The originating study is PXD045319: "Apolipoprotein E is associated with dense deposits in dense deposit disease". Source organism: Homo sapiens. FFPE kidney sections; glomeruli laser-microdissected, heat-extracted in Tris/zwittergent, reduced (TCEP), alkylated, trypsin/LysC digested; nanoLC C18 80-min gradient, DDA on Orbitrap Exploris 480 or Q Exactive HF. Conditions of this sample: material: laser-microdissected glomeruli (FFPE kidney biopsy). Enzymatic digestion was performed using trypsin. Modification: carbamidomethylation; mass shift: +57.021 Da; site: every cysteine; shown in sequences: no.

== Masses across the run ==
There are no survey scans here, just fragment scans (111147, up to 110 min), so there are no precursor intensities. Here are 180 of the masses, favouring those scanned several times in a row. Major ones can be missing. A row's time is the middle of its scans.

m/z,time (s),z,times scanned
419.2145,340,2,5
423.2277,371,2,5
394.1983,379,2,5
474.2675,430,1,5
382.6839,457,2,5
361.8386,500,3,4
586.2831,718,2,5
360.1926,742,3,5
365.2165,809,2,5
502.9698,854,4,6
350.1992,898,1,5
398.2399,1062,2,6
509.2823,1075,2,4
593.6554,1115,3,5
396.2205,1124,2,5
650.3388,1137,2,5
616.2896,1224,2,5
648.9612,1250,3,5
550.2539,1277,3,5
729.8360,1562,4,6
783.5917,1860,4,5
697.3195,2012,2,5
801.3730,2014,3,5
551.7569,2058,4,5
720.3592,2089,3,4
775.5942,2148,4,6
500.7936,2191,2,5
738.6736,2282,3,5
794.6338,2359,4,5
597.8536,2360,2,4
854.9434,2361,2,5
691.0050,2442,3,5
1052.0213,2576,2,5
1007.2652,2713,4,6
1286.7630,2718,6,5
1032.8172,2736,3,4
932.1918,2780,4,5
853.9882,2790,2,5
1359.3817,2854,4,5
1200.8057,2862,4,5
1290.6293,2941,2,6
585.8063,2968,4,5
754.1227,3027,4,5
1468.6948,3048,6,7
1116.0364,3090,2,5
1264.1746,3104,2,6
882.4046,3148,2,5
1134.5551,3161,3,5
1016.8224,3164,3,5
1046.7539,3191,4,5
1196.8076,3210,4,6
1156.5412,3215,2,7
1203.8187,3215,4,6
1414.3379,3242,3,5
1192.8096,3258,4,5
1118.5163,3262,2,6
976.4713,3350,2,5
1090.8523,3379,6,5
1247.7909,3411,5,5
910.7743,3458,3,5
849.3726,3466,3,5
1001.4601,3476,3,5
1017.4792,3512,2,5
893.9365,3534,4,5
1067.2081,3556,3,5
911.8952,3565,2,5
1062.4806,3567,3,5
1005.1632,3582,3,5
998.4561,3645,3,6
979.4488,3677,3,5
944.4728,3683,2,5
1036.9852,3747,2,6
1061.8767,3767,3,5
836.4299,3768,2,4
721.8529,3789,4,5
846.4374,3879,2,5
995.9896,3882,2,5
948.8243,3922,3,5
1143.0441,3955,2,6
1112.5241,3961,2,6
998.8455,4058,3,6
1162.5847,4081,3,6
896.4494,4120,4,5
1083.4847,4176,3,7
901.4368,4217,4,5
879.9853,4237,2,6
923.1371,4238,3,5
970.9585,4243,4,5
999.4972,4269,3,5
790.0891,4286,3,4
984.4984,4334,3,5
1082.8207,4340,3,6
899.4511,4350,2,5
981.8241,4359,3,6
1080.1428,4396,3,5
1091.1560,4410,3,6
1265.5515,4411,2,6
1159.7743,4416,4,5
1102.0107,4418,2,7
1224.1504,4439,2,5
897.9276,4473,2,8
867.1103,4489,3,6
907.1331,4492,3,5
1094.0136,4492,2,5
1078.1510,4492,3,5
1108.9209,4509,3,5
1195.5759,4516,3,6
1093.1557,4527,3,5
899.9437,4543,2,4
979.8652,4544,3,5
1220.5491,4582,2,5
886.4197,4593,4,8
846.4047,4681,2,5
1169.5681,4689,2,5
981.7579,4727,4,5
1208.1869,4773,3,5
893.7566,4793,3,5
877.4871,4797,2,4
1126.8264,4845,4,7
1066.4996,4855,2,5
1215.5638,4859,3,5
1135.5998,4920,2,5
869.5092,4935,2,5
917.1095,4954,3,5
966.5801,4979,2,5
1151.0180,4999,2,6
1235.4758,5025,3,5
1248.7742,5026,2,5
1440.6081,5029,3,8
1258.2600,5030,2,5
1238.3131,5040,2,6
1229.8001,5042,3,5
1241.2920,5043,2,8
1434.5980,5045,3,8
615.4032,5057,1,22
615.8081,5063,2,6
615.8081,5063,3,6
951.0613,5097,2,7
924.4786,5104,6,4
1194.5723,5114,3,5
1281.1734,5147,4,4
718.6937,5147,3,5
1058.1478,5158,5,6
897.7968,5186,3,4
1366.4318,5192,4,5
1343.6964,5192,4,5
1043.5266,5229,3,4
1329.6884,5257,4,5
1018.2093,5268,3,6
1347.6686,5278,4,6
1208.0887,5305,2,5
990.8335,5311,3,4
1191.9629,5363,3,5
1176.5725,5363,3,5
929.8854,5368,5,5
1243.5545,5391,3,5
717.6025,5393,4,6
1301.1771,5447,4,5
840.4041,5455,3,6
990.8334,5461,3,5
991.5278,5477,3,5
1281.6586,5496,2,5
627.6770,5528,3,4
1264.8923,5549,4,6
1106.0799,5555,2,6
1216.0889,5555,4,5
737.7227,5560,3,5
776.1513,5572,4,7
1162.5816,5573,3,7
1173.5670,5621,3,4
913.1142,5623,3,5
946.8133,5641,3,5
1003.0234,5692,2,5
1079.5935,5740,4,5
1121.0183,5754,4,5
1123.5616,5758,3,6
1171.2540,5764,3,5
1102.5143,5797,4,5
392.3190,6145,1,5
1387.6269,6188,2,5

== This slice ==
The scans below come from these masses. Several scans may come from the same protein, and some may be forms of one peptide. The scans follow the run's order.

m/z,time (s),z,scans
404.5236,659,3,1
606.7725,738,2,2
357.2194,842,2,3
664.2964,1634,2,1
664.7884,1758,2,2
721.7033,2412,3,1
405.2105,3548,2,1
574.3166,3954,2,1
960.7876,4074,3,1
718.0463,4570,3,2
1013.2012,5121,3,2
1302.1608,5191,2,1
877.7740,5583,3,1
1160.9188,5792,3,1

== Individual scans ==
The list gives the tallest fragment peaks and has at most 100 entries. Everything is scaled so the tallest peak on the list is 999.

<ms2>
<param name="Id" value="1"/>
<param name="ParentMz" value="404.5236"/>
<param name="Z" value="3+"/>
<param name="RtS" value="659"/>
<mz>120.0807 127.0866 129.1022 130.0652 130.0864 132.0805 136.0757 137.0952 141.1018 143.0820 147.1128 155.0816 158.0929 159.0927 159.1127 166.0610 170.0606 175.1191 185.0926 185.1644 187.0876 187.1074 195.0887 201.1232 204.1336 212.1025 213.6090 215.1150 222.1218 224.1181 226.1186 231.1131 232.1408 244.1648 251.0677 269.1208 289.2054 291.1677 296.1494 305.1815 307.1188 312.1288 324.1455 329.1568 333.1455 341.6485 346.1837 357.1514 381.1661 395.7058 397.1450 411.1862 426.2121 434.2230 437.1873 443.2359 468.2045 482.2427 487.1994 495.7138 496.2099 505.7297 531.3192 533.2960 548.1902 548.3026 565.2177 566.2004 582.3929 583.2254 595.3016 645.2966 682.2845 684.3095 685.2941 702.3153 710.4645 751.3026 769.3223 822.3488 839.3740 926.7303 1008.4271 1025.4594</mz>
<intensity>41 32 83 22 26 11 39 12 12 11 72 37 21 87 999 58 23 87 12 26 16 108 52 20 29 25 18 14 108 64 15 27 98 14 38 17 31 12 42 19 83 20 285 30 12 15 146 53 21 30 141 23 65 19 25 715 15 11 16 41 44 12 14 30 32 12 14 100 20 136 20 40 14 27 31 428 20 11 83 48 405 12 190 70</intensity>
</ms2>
What each peak is: 175.1191 (y1 +R), 232.1408 (y2 +G), 346.1837 (y3 +N), 443.2359 (y4 +P), 222.1218 (y4(2+)), 645.2966 (y6 +SD), 702.3153 (y7 +G), 839.3740 (y8 +H), 1025.4594 (y9 +W), 187.1074 (b2 +SV), 769.3223 (b7), 158.0929 (y1-NH3), 215.1150 (y2-NH3), 329.1568 (y3-NH3), 426.2121 (y4-NH3), 213.6090 (y4-NH3(2+)), 684.3095 (y7-H2O), 685.2941 (y7-NH3), 822.3488 (y8-NH3), 411.1862 (y8-H2O(2+)), 1008.4271 (y9-NH3), 159.1127 (a2), 195.0887 (int(HG)), 212.1025 (int(PN)), 296.1494 (int(WH-CO)), 324.1455 (int(WH)), 381.1661 (int(WHG)), 397.1450 (int(HGSD)), 159.0927 (Imm-W)
Match: SVWHGSDPNGR (99%)
From: Collagen alpha-1(XVIII) chain (COL18A1, P39060)

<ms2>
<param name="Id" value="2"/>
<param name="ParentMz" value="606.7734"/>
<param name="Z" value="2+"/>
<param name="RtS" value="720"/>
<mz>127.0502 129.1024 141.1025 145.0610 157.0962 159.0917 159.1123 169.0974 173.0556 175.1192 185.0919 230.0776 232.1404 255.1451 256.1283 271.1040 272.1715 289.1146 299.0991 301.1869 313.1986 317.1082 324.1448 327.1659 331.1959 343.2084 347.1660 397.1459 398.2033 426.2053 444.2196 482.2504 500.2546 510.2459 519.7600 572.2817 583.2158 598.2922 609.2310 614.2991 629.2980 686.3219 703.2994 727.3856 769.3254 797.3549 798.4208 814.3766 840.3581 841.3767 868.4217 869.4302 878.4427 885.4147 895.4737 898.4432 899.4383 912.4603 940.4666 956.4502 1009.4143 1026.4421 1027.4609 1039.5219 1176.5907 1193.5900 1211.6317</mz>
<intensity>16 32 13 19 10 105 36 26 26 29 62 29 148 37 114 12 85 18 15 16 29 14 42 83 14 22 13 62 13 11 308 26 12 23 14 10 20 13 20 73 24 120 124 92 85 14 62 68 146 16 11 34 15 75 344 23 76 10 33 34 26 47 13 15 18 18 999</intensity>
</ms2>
Against scan 1, the neutral mass is about 0.98 Da heavier. Recurring here: scan 1's b7, y1 and y2. Shifted by that mass: that scan's y3 to 347.1660, y4 to 444.2196, y7 to 703.2994, y8 to 840.3581, y9 to 1026.4421.
What each peak is: 175.1192 (y1 +R), 232.1404 (y2 +G), 347.1660 (y3 +N[+0.9840]), 444.2196 (y4 +P), 703.2994 (y7 +GSD), 840.3581 (y8 +H), 1026.4421 (y9 +W), 510.2459 (b4), 769.3254 (b7 +GSD), 1009.4143 (y9-NH3), 169.0974 (b2-H2O), 159.1123 (a2), 482.2504 (a4), 397.1459 (int(HGSD)), 159.0917 (Imm-W)
Match: SVWHGSDPN[+0.9840]GR (99%)
From: Collagen alpha-1(XVIII) chain (COL18A1, P39060)

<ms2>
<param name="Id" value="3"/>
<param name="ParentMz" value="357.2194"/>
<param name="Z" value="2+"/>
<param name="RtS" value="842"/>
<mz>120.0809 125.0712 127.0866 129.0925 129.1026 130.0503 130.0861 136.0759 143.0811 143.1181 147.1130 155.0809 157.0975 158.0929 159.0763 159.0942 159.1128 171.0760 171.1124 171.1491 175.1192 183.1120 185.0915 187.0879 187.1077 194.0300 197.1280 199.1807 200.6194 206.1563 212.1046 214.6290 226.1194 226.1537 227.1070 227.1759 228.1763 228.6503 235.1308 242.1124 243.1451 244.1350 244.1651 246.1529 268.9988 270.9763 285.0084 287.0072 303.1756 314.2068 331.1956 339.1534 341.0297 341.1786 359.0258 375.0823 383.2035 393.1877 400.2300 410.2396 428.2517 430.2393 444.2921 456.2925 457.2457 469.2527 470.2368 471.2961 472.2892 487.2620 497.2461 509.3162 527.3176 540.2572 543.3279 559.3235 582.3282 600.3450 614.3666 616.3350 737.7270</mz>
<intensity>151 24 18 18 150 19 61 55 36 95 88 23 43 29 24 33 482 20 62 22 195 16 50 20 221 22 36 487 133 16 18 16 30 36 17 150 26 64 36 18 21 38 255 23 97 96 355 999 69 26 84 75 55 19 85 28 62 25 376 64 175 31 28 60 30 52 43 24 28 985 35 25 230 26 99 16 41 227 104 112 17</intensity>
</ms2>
What each peak is: 175.1192 (y1 +R), 246.1529 (y2 +A), 303.1756 (y3 +G), 400.2300 (y4 +P), 200.6194 (y4(2+)), 487.2620 (y5 +S), 244.1350 (y5(2+)), 600.3450 (y6 +L), 227.1759 (b2 +LL), 314.2068 (b3 +S), 158.0929 (y1-NH3), 383.2035 (y4-NH3), 469.2527 (y5-H2O), 470.2368 (y5-NH3), 235.1308 (y5-H2O(2+)), 582.3282 (y6-H2O), 199.1807 (a2), 226.1194 (int(PGA)), 242.1124 (int(SPG))
Match: LLSPGAR (99%)
From: Catechol O-methyltransferase (COMT, P21964)

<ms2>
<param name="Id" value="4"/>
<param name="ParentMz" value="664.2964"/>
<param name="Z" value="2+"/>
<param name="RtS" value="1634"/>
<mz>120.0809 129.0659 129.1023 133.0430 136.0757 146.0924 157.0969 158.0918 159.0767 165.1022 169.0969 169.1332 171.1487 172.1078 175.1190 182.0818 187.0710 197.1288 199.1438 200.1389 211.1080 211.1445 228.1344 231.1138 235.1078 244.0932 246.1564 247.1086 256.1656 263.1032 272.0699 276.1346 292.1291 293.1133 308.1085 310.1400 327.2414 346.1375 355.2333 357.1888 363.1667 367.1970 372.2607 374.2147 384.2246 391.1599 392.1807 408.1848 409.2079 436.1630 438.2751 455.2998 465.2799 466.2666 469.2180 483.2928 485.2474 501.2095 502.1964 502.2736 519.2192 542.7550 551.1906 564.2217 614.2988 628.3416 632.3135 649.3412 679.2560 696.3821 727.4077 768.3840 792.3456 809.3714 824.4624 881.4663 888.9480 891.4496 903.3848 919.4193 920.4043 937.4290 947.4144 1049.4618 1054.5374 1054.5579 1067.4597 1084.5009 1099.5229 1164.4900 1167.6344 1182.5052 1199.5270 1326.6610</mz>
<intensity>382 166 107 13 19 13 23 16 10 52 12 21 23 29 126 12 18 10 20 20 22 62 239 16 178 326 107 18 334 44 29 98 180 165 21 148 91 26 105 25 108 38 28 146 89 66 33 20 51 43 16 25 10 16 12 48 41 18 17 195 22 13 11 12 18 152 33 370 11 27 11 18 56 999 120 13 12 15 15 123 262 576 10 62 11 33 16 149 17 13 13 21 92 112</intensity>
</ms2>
What each peak is: 175.1190 (y1 +R), 246.1564 (y2 +A), 374.2147 (y3 +Q), 502.2736 (y4 +Q), 649.3412 (y5 +F), 809.3714 (y6 +C), 937.4290 (y7 +Q), 469.2180 (y7(2+)), 1084.5009 (y8 +F), 542.7550 (y8(2+)), 1199.5270 (y9 +D), 129.0659 (b2 +GA), 244.0932 (b3 +D), 391.1599 (b4 +F), 519.2192 (b5 +Q), 679.2560 (b6 +C), 158.0918 (y1-NH3), 357.1888 (y3-NH3), 485.2474 (y4-NH3), 632.3135 (y5-NH3), 792.3456 (y6-NH3), 920.4043 (y7-NH3), 1182.5052 (y9-NH3), 501.2095 (b5-H2O), 502.1964 (b5-NH3), 363.1667 (a4), 159.0767 (int(AD-CO)), 187.0710 (int(AD)), 235.1078 (int(DF-CO)), 263.1032 (int(DF)), 276.1346 (int(FQ)), 308.1085 (int(CF)), 436.1630 (int(FQC)), 551.1906 (int(DFQC)), 564.2217 (int(QCFQ)), 120.0809 (Imm-F), 133.0430 (Imm-C(cam))
Match: GADFQCFQQAR (99%)
From: Collagen alpha-1(XVIII) chain (COL18A1, P39060)

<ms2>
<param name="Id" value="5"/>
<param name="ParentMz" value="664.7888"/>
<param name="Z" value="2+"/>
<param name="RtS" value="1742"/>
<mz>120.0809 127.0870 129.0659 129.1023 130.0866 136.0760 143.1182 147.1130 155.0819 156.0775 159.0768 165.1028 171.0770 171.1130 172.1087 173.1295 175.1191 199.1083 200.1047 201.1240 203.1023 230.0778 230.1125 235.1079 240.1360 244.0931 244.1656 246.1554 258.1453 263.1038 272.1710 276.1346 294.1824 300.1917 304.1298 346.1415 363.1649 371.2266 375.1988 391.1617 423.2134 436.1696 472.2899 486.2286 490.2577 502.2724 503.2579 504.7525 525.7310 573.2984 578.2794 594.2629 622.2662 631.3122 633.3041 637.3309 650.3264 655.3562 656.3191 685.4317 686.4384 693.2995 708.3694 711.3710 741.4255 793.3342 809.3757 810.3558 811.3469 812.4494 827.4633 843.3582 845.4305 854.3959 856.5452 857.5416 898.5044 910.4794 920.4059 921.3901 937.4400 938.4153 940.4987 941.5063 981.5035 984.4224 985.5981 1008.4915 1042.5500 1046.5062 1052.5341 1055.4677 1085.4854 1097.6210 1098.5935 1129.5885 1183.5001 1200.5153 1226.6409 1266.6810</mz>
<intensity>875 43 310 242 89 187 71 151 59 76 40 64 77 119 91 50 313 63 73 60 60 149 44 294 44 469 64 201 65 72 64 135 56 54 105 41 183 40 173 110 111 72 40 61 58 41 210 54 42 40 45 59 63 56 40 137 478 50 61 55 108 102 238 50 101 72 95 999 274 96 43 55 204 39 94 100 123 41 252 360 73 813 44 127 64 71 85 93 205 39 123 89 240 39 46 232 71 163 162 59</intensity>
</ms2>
Against scan 4, the neutral mass is about 0.98 Da heavier. Shared peaks include that scan's b2, b3, b4, y1 and y2. Shifted by that mass: that scan's y3 to 375.1988, y4 to 503.2579, y5 to 650.3264, y6 to 810.3558, y7 to 938.4153.
What each peak is: 175.1191 (y1 +R), 246.1554 (y2 +A), 375.1988 (y3 +Q[+0.9840]), 503.2579 (y4 +Q), 650.3264 (y5 +F), 810.3558 (y6 +C), 938.4153 (y7 +Q), 1085.4854 (y8 +F), 1200.5153 (y9 +D), 129.0659 (b2 +GA), 244.0931 (b3 +D), 391.1617 (b4 +F), 486.2286 (y4-NH3), 633.3041 (y5-NH3), 793.3342 (y6-NH3), 921.3901 (y7-NH3), 363.1649 (a4), 235.1079 (int(DF-CO)), 263.1038 (int(DF)), 276.1346 (int(FQ)), 120.0809 (Imm-F)
Match: GADFQCFQQ[+0.9840]AR (98%)
From: Collagen alpha-1(XVIII) chain (COL18A1, P39060)

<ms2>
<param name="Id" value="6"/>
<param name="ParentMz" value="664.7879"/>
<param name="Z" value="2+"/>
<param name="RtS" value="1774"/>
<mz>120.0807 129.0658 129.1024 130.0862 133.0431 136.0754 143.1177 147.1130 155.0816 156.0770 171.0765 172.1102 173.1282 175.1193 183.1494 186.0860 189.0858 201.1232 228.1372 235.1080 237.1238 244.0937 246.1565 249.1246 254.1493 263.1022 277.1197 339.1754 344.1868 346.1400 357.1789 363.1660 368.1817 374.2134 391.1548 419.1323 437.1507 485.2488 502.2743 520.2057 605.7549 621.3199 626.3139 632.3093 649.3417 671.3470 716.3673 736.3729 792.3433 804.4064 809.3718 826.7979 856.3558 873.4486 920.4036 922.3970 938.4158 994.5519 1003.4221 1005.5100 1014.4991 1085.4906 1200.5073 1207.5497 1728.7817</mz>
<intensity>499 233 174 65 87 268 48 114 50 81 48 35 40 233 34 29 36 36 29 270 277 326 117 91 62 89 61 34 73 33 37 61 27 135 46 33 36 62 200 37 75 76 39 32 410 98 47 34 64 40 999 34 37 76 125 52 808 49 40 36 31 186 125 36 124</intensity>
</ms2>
Same precursor as scan 5. A modification may sit on another residue here, which would move the fragments between the two sites. The peaks in common include that scan's b2, b3, y1, y2, y7, y8 and y9.
What each peak is: 175.1193 (y1 +R), 246.1565 (y2 +A), 374.2134 (y3 +Q), 502.2743 (y4 +Q), 649.3417 (y5 +F), 809.3718 (y6 +C), 938.4158 (y7 +Q[+0.9840]), 1085.4906 (y8 +F), 1200.5073 (y9 +D), 129.0658 (b2 +GA), 244.0937 (b3 +D), 520.2057 (b5 +FQ[+0.9840]), 485.2488 (y4-NH3), 632.3093 (y5-NH3), 792.3433 (y6-NH3), 235.1080 (int(DF-CO)), 249.1246 (int(FQ[+0.9840]-CO)), 263.1022 (int(DF)), 277.1197 (int(FQ[+0.9840])), 437.1507 (int(FQ[+0.9840]C)), 120.0807 (Imm-F), 133.0431 (Imm-C(cam))
Match: GADFQ[+0.9840]CFQQAR (99%)
From: Collagen alpha-1(XVIII) chain (COL18A1, P39060)

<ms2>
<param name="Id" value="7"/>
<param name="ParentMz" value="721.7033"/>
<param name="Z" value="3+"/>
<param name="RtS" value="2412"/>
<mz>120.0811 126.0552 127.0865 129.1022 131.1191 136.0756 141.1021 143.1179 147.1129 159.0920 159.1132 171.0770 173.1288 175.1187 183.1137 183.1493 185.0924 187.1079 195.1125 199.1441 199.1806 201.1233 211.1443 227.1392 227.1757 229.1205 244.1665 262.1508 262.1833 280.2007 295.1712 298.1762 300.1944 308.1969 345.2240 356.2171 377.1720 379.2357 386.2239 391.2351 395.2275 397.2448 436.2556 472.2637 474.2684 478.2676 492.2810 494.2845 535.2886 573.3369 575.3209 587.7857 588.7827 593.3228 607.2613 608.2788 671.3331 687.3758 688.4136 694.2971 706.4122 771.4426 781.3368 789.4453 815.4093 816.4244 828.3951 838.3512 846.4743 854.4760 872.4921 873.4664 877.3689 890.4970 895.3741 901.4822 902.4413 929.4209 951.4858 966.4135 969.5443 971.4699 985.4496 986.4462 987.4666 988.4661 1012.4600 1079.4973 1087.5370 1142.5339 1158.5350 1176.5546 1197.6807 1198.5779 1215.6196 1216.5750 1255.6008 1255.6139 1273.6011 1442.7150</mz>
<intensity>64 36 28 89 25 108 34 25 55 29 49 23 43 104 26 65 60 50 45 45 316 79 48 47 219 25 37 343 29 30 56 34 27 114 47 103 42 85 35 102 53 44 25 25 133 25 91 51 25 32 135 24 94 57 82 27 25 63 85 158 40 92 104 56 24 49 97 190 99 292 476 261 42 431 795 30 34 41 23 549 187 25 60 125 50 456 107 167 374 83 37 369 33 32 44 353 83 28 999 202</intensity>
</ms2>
What each peak is: 175.1187 (y1 +R), 262.1508 (y2 +S), 377.1720 (y3 +D), 607.2613 (y5 +TE), 694.2971 (y6 +S), 781.3368 (y7 +S), 838.3512 (y8 +G), 895.3741 (y9 +G), 966.4135 (y10 +A), 1079.4973 (y11 +L), 1176.5546 (y12 +P), 588.7827 (y12(2+)), 1273.6011 (y13 +P), 227.1392 (b2 +LP[+15.9949]), 298.1762 (b3 +A), 395.2275 (b4 +P), 492.2810 (b5 +P), 789.4453 (b8 +PVT), 890.4970 (b9 +T), 1197.6807 (b12 +PPL), 877.3689 (y9-H2O), 1158.5350 (y12-H2O), 1255.6008 (y13-H2O), 474.2684 (b5-H2O), 771.4426 (b8-H2O), 872.4921 (b9-H2O), 969.5443 (b10-H2O), 199.1441 (a2), 173.1288 (int(VT-CO)), 183.1137 (int(VT-H2O)), 183.1493 (int(PL-CO)), 185.0924 (int(P[+15.9949]A)), 195.1125 (int(PP)), 201.1233 (int(VT)), 211.1443 (int(PL)), 308.1969 (int(PPL)), 379.2357 (int(PPLA)), 391.2351 (int(PPPV)), 436.2556 (int(PPLAG)), 575.3209 (int(P[+15.9949]APPPV))
Match: LP[+15.9949]APPPVTTPPLAGGSSTEDSR (60%); else LPAPP[+15.9949]PVTTPPLAGGSSTEDSR (5%); else something else (35%)
Too few site-determining ions to place the modification firmly.
From: Collagen alpha-1(XVIII) chain (COL18A1, P39060), if the peptide is right

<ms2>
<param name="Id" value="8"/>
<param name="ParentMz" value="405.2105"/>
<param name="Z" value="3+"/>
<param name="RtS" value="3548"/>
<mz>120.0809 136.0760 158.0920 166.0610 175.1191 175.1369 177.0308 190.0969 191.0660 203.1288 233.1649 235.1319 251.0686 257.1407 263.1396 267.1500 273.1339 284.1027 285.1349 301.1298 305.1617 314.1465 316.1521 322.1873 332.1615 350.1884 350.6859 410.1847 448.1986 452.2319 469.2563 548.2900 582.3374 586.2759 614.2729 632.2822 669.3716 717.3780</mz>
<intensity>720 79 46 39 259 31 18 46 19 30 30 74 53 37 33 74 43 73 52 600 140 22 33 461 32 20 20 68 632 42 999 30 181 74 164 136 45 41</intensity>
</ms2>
What each peak is: 175.1191 (y1 +R), 322.1873 (y2 +F), 469.2563 (y3 +F), 235.1319 (y3(2+)), 582.3374 (y4 +L), 669.3716 (y5 +S), 301.1298 (b2 +YH), 448.1986 (b3 +F), 632.2822 (b5 +PS), 158.0920 (y1-NH3), 305.1617 (y2-NH3), 452.2319 (y3-NH3), 614.2729 (b5-H2O), 257.1407 (int(HF-CO)), 285.1349 (int(HF)), 332.1615 (int(FPS)), 120.0809 (Imm-F), 136.0760 (Imm-Y)
Match: YHFPSLFFR (99%)
From: Collagen alpha-1(XVIII) chain (COL18A1, P39060)

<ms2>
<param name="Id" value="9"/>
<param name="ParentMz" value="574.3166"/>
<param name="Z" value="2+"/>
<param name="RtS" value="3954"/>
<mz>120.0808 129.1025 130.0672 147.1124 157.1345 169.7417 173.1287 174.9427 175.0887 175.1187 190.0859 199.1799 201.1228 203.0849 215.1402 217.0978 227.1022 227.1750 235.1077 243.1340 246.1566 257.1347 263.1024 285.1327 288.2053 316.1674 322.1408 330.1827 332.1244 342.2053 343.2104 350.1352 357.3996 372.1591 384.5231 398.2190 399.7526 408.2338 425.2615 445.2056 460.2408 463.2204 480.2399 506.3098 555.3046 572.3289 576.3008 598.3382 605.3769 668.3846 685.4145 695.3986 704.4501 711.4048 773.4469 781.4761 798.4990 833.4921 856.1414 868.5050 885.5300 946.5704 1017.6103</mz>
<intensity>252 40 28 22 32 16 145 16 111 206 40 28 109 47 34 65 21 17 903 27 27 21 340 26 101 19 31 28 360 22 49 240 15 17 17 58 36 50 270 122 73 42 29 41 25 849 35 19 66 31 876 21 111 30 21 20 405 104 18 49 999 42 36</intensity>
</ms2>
What each peak is: 175.1187 (y1 +R), 288.2053 (y2 +I), 425.2615 (y3 +H), 572.3289 (y4 +F), 685.4145 (y5 +L), 343.2104 (y5(2+)), 798.4990 (y6 +L), 399.7526 (y6(2+)), 885.5300 (y7 +S), 263.1024 (b2 +DF), 350.1352 (b3 +S), 463.2204 (b4 +L), 576.3008 (b5 +L), 408.2338 (y3-NH3), 555.3046 (y4-NH3), 668.3846 (y5-NH3), 781.4761 (y6-NH3), 868.5050 (y7-NH3), 332.1244 (b3-H2O), 445.2056 (b4-H2O), 235.1077 (a2), 322.1408 (a3), 173.1287 (int(SL-CO)), 199.1799 (int(LL-CO)), 201.1228 (int(SL)), 227.1750 (int(LL)), 285.1327 (int(FH)), 398.2190 (int(LFH)), 120.0808 (Imm-F)
Match: DFSLLFHIR (99%)
From: Collagen alpha-1(XVIII) chain (COL18A1, P39060)

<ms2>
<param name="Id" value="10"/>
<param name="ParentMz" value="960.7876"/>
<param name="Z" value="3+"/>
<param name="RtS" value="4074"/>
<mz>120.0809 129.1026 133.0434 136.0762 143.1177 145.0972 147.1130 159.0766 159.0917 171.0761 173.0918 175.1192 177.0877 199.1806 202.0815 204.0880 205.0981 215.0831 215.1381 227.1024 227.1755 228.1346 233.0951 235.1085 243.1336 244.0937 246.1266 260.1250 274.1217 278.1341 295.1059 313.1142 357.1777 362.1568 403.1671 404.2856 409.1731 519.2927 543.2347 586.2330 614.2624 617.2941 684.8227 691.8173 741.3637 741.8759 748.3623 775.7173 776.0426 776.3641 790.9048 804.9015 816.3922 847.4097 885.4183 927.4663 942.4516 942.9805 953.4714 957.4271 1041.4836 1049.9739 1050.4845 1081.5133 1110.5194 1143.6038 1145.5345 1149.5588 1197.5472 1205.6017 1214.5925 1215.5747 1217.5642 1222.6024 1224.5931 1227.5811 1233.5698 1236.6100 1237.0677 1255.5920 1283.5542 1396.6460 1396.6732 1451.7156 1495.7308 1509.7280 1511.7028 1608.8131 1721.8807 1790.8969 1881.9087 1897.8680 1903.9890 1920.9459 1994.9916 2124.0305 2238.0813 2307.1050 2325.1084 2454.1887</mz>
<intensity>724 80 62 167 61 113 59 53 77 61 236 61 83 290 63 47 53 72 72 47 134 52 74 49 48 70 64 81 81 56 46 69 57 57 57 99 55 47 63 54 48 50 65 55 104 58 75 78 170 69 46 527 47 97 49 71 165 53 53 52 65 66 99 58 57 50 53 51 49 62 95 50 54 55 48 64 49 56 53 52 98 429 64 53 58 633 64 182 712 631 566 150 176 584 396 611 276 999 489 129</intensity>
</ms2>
What each peak is: 177.0877 (y2 +AS), 278.1341 (y3 +T), 409.1731 (y4 +M), 227.1755 (b2 +LL), 1233.5698 (b12), 617.2941 (b12(2+)), 1396.6460 (b13 +Y), 1509.7280 (b14 +I), 1608.8131 (b15 +V), 804.9015 (b15(2+)), 1721.8807 (b16 +L), 1881.9087 (b17 +C), 1994.9916 (b18 +I), 2124.0305 (b19 +E), 2238.0813 (b20 +N), 2325.1084 (b21 +S), 159.0766 (y2-H2O), 260.1250 (y3-H2O), 1215.5747 (b12-H2O), 2307.1050 (b21-H2O), 2454.1887 (b22-H2O), 1227.5811 (b22-H2O(2+)), 199.1806 (a2), 145.0972 (int(TA-CO)), 173.0918 (int(TA)), 202.0815 (int(NS)), 215.0831 (int(MT-H2O)), 215.1381 (int(IE-CO)), 233.0951 (int(MT)), 235.1085 (int(AY)), 243.1336 (int(IE)), 244.0937 (int(EN)), 246.1266 (int(LC-CO)), 274.1217 (int(LC)), 357.1777 (int(IEN)), 403.1671 (int(CIE)), 120.0809 (Imm-F), 133.0434 (Imm-C(cam)), 136.0762 (Imm-Y)
Match: LLGQSAASCHHAYIVLCIENSFMTAS (99%)
From: Collagen alpha-1(XVIII) chain (COL18A1, P39060)

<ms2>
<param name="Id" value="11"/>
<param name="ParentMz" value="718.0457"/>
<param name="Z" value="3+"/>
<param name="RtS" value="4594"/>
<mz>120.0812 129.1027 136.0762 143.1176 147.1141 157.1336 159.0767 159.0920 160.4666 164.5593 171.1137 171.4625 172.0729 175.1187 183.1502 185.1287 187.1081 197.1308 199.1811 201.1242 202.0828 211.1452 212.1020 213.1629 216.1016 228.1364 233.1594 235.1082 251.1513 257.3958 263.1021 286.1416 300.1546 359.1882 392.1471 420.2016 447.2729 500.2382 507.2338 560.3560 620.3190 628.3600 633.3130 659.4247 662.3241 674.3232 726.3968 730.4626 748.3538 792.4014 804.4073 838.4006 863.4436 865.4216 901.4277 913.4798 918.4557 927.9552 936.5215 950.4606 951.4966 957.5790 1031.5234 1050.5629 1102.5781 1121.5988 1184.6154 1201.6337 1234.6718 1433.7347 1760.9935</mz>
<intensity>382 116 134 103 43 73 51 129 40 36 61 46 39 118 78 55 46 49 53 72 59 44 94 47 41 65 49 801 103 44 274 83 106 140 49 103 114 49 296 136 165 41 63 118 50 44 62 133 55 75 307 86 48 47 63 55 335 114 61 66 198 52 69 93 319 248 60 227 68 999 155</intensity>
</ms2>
What each peak is: 175.1187 (y1 +R), 420.2016 (y4 +GGM), 507.2338 (y5 +S), 620.3190 (y6 +L), 359.1882 (y7(2+) +P), 804.4073 (y8 +S), 918.4557 (y9 +N), 1031.5234 (y10 +L), 1102.5781 (y11 +A), 1201.6337 (y12 +V), 726.3968 (y14(2+) +HL), 1760.9935 (y17 +PVL), 263.1021 (b2 +DF), 392.1471 (b3 +Q[+0.9840]), 838.4006 (b7), 951.4966 (b8 +L), 1050.5629 (b9 +V), 1121.5988 (b10 +A), 1234.6718 (b11 +L), 901.4277 (y9-NH3), 1184.6154 (y12-NH3), 936.5215 (y18-H2O(2+)), 235.1082 (a2), 143.1176 (int(VA-CO)), 157.1336 (int(AL-CO)), 171.1137 (int(VA)), 183.1502 (int(PL-CO)), 185.1287 (int(AL)), 201.1242 (int(LS)), 202.0828 (int(NS)), 211.1452 (int(PL)), 228.1364 (int(LN)), 251.1513 (int(LH)), 447.2729 (int(PVLH)), 560.3560 (int(PVLHL)), 659.4247 (int(PVLHLV)), 120.0812 (Imm-F)
Match: DFQ[+0.9840]PVLHLVALNSPLSGGMR (99%)
From: Collagen alpha-1(XVIII) chain (COL18A1, P39060)

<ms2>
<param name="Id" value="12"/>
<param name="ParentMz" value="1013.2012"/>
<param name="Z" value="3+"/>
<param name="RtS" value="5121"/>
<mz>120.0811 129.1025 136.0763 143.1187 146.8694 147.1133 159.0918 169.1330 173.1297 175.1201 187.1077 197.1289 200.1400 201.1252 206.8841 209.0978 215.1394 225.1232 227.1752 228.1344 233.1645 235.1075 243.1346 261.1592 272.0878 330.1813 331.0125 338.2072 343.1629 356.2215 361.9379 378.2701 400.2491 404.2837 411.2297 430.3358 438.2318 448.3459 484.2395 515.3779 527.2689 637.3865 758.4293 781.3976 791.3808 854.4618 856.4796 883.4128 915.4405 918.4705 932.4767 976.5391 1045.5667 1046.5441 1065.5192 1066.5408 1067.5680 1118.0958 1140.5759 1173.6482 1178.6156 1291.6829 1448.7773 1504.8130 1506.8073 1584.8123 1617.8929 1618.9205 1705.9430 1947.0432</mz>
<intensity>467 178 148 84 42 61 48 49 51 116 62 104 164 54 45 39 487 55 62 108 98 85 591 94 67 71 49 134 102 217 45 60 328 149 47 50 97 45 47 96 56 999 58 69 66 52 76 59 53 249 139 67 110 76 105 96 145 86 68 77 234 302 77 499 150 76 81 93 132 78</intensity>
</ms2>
What each peak is: 147.1133 (y1 +K), 438.2318 (y3 +YQ), 781.3976 (y6 +ETL), 918.4705 (y7 +H), 1065.5192 (y8 +F), 1178.6156 (y9 +L), 1291.6829 (y10 +I), 1504.8130 (y13 +GGV), 1617.8929 (y14 +I), 1947.0432 (y17 +NQS), 243.1346 (b2 +EI), 356.2215 (b3 +L), 129.1025 (y1-H2O), 225.1232 (b2-H2O), 338.2072 (b3-H2O), 215.1394 (a2), 187.1077 (int(SV)), 200.1400 (int(IN-CO)), 227.1752 (int(IL)), 228.1344 (int(IN)), 233.1645 (int(LF-CO)), 235.1075 (int(FS)), 261.1592 (int(LF)), 120.0811 (Imm-F), 136.0763 (Imm-Y)
Match: EILFSVDSSINQSIGGVILFHETLYQK (90%)
From: Fructose-bisphosphate aldolase B (ALDOB, P05062)

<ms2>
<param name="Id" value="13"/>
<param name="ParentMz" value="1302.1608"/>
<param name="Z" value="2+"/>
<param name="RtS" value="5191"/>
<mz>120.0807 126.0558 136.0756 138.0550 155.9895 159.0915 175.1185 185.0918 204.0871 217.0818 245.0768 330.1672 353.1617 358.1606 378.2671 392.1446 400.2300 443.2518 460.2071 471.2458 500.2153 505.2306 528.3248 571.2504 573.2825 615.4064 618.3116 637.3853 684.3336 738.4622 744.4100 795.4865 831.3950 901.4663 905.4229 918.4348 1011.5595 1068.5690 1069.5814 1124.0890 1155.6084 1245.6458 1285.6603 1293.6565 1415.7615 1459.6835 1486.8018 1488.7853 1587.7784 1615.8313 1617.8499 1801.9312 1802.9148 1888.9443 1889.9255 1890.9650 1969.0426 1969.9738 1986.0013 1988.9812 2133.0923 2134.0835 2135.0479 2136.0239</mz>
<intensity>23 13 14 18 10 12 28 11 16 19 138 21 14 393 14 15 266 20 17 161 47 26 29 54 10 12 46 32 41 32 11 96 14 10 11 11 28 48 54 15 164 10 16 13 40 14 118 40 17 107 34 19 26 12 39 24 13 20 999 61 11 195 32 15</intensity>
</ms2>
What each peak is: 175.1185 (y1 +R), 400.2300 (y4 +PGA), 528.3248 (y5 +K), 738.4622 (y7 +PL), 795.4865 (y8 +G), 1011.5595 (y10 +SE), 1068.5690 (y11 +G), 1155.6084 (y12 +S), 1415.7615 (y14 +LF), 1486.8018 (y15 +A), 1615.8313 (y16 +E), 1801.9312 (y17 +W), 901.4663 (y17(2+)), 1888.9443 (y18 +S), 1986.0013 (y19 +P), 2133.0923 (y20 +F), 245.0768 (b2 +DE), 358.1606 (b3 +L), 471.2458 (b4 +L), 618.3116 (b5 +F), 1285.6603 (y13-NH3), 217.0818 (a2), 330.1672 (a3), 443.2518 (a4), 1293.6565 (precursor-NH3(2+)), 185.0918 (int(PS)), 500.2153 (int(PSWE)), 571.2504 (int(PSWEA)), 684.3336 (int(PSWEAL)), 120.0807 (Imm-F), 159.0915 (Imm-W), 1069.5814 (y11 isotope)
Match: DELLFPSWEALFSGSEGPLKPGAR (99%)
From: Collagen alpha-1(XVIII) chain (COL18A1, P39060)

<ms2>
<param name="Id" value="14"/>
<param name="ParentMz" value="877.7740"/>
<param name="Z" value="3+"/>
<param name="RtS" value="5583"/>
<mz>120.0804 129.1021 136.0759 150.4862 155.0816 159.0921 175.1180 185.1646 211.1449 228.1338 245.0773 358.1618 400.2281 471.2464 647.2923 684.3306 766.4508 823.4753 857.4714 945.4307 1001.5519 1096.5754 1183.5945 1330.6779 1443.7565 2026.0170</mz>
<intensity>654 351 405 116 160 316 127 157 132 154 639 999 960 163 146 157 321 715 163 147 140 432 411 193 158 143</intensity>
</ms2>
What each peak is: 175.1180 (y1 +R), 400.2281 (y4 +PGA), 766.4508 (y7 +PLK[+27.9949]), 823.4753 (y8 +G), 1096.5754 (y11 +GSE), 1183.5945 (y12 +S), 1330.6779 (y13 +F), 1443.7565 (y14 +L), 245.0773 (b2 +DE), 358.1618 (b3 +L), 471.2464 (b4 +L), 155.0816 (int(GP)), 211.1449 (int(PL)), 684.3306 (int(PSWEAL)), 120.0804 (Imm-F), 159.0921 (Imm-W)
Match: DELLFPSWEALFSGSEGPLK[+27.9949]PGAR (40%); else something else (60%)
From: Collagen alpha-1(XVIII) chain (COL18A1, P39060), if the peptide is right

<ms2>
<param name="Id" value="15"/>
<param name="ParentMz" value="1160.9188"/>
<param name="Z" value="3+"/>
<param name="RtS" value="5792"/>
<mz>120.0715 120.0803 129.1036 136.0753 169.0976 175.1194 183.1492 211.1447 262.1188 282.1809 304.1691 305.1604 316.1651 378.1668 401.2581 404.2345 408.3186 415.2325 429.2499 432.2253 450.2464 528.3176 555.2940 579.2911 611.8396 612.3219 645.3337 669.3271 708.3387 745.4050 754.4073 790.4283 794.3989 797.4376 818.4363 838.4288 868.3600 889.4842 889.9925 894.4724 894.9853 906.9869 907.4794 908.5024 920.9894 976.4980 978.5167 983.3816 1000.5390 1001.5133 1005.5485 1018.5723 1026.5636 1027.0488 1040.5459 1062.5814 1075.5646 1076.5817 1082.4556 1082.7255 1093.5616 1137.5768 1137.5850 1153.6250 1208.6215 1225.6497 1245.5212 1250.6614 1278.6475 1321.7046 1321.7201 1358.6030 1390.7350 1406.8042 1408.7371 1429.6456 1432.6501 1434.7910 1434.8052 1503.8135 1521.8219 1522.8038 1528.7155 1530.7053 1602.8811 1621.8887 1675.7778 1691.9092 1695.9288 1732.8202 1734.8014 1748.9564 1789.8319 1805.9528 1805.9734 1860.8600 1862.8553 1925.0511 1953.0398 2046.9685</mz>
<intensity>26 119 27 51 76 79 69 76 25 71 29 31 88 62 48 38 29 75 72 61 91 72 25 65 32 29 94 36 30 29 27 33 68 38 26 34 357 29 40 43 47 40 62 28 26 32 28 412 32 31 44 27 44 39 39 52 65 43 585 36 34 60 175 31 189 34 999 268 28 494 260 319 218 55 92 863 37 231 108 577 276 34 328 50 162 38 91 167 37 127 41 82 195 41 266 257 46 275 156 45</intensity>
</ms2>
What each peak is: 175.1194 (y1 +R), 450.2464 (y3 +FQ), 579.2911 (y4 +E), 708.3387 (y5 +E), 868.3600 (y6 +C), 983.3816 (y7 +D), 1082.4556 (y8 +V), 1245.5212 (y9 +Y), 1358.6030 (y10 +L), 1429.6456 (y11 +A), 1528.7155 (y12 +V), 1675.7778 (y13 +F), 1732.8202 (y14 +G), 1789.8319 (y15 +G), 1860.8600 (y16 +A), 2046.9685 (y18 +SV), 211.1447 (b2 +LP), 282.1809 (b3 +A), 429.2499 (b4 +F), 528.3176 (b5 +V), 1000.5390 (b9), 1137.5850 (b10 +H), 1250.6614 (b11 +L), 1321.7046 (b12 +A), 1434.7910 (b13 +L), 1521.8219 (b14 +S), 1691.9092 (b16 +VA), 1748.9564 (b17 +G), 1805.9734 (b18 +G), 1953.0398 (b19 +F), 1026.5636 (b20(2+) +V), 1503.8135 (b14-H2O), 1602.8811 (b15-H2O), 894.4724 (b18-H2O(2+)), 894.9853 (b18-NH3(2+)), 183.1492 (a2), 401.2581 (a4), 1406.8042 (a13), 1925.0511 (a19), 169.0976 (int(PA)), 262.1188 (int(GGF)), 316.1651 (int(PAF)), 378.1668 (int(YVD)), 415.2325 (int(PAFV)), 432.2253 (int(FVGQ)), 120.0803 (Imm-F), 136.0753 (Imm-Y)
Match: LPAFVGQWTHLALSVAGGFVALYVDCEEFQR (99%)
From: Collagen alpha-1(XVIII) chain (COL18A1, P39060)

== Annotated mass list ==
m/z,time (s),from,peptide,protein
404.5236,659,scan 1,SVWHGSDPNGR,COL18A1
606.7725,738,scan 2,SVWHGSDPN[+0.9840]GR,COL18A1
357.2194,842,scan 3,LLSPGAR,COMT
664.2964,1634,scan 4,GADFQCFQQAR,COL18A1
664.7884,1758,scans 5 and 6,GADFQ[+0.9840]CFQQAR,COL18A1
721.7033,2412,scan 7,LP[+15.9949]APPPVTTPPLAGGSSTEDSR (uncertain),"COL18A1, if the peptide is right"
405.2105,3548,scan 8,YHFPSLFFR,COL18A1
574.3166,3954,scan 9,DFSLLFHIR,COL18A1
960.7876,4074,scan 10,LLGQSAASCHHAYIVLCIENSFMTAS,COL18A1
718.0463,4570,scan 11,DFQ[+0.9840]PVLHLVALNSPLSGGMR,COL18A1
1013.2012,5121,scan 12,EILFSVDSSINQSIGGVILFHETLYQK,ALDOB
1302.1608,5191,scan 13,DELLFPSWEALFSGSEGPLKPGAR,COL18A1
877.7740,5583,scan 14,DELLFPSWEALFSGSEGPLK[+27.9949]PGAR (only a guess),"COL18A1, if the peptide is right"
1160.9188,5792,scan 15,LPAFVGQWTHLALSVAGGFVALYVDCEEFQR,COL18A1

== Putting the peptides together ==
- Scans 1, 2, 4, 5, 6, 8, 9, 10, 11, 13 and 15: 8 peptides of Collagen alpha-1(XVIII) chain (COL18A1, P39060). These scans cover residues 497-514, 570-600, 1576-1595, 1599-1609, 1647-1670, 1689-1699 and 1728-1753 of its 1754 residues. Scans 7 and 14 may belong here too.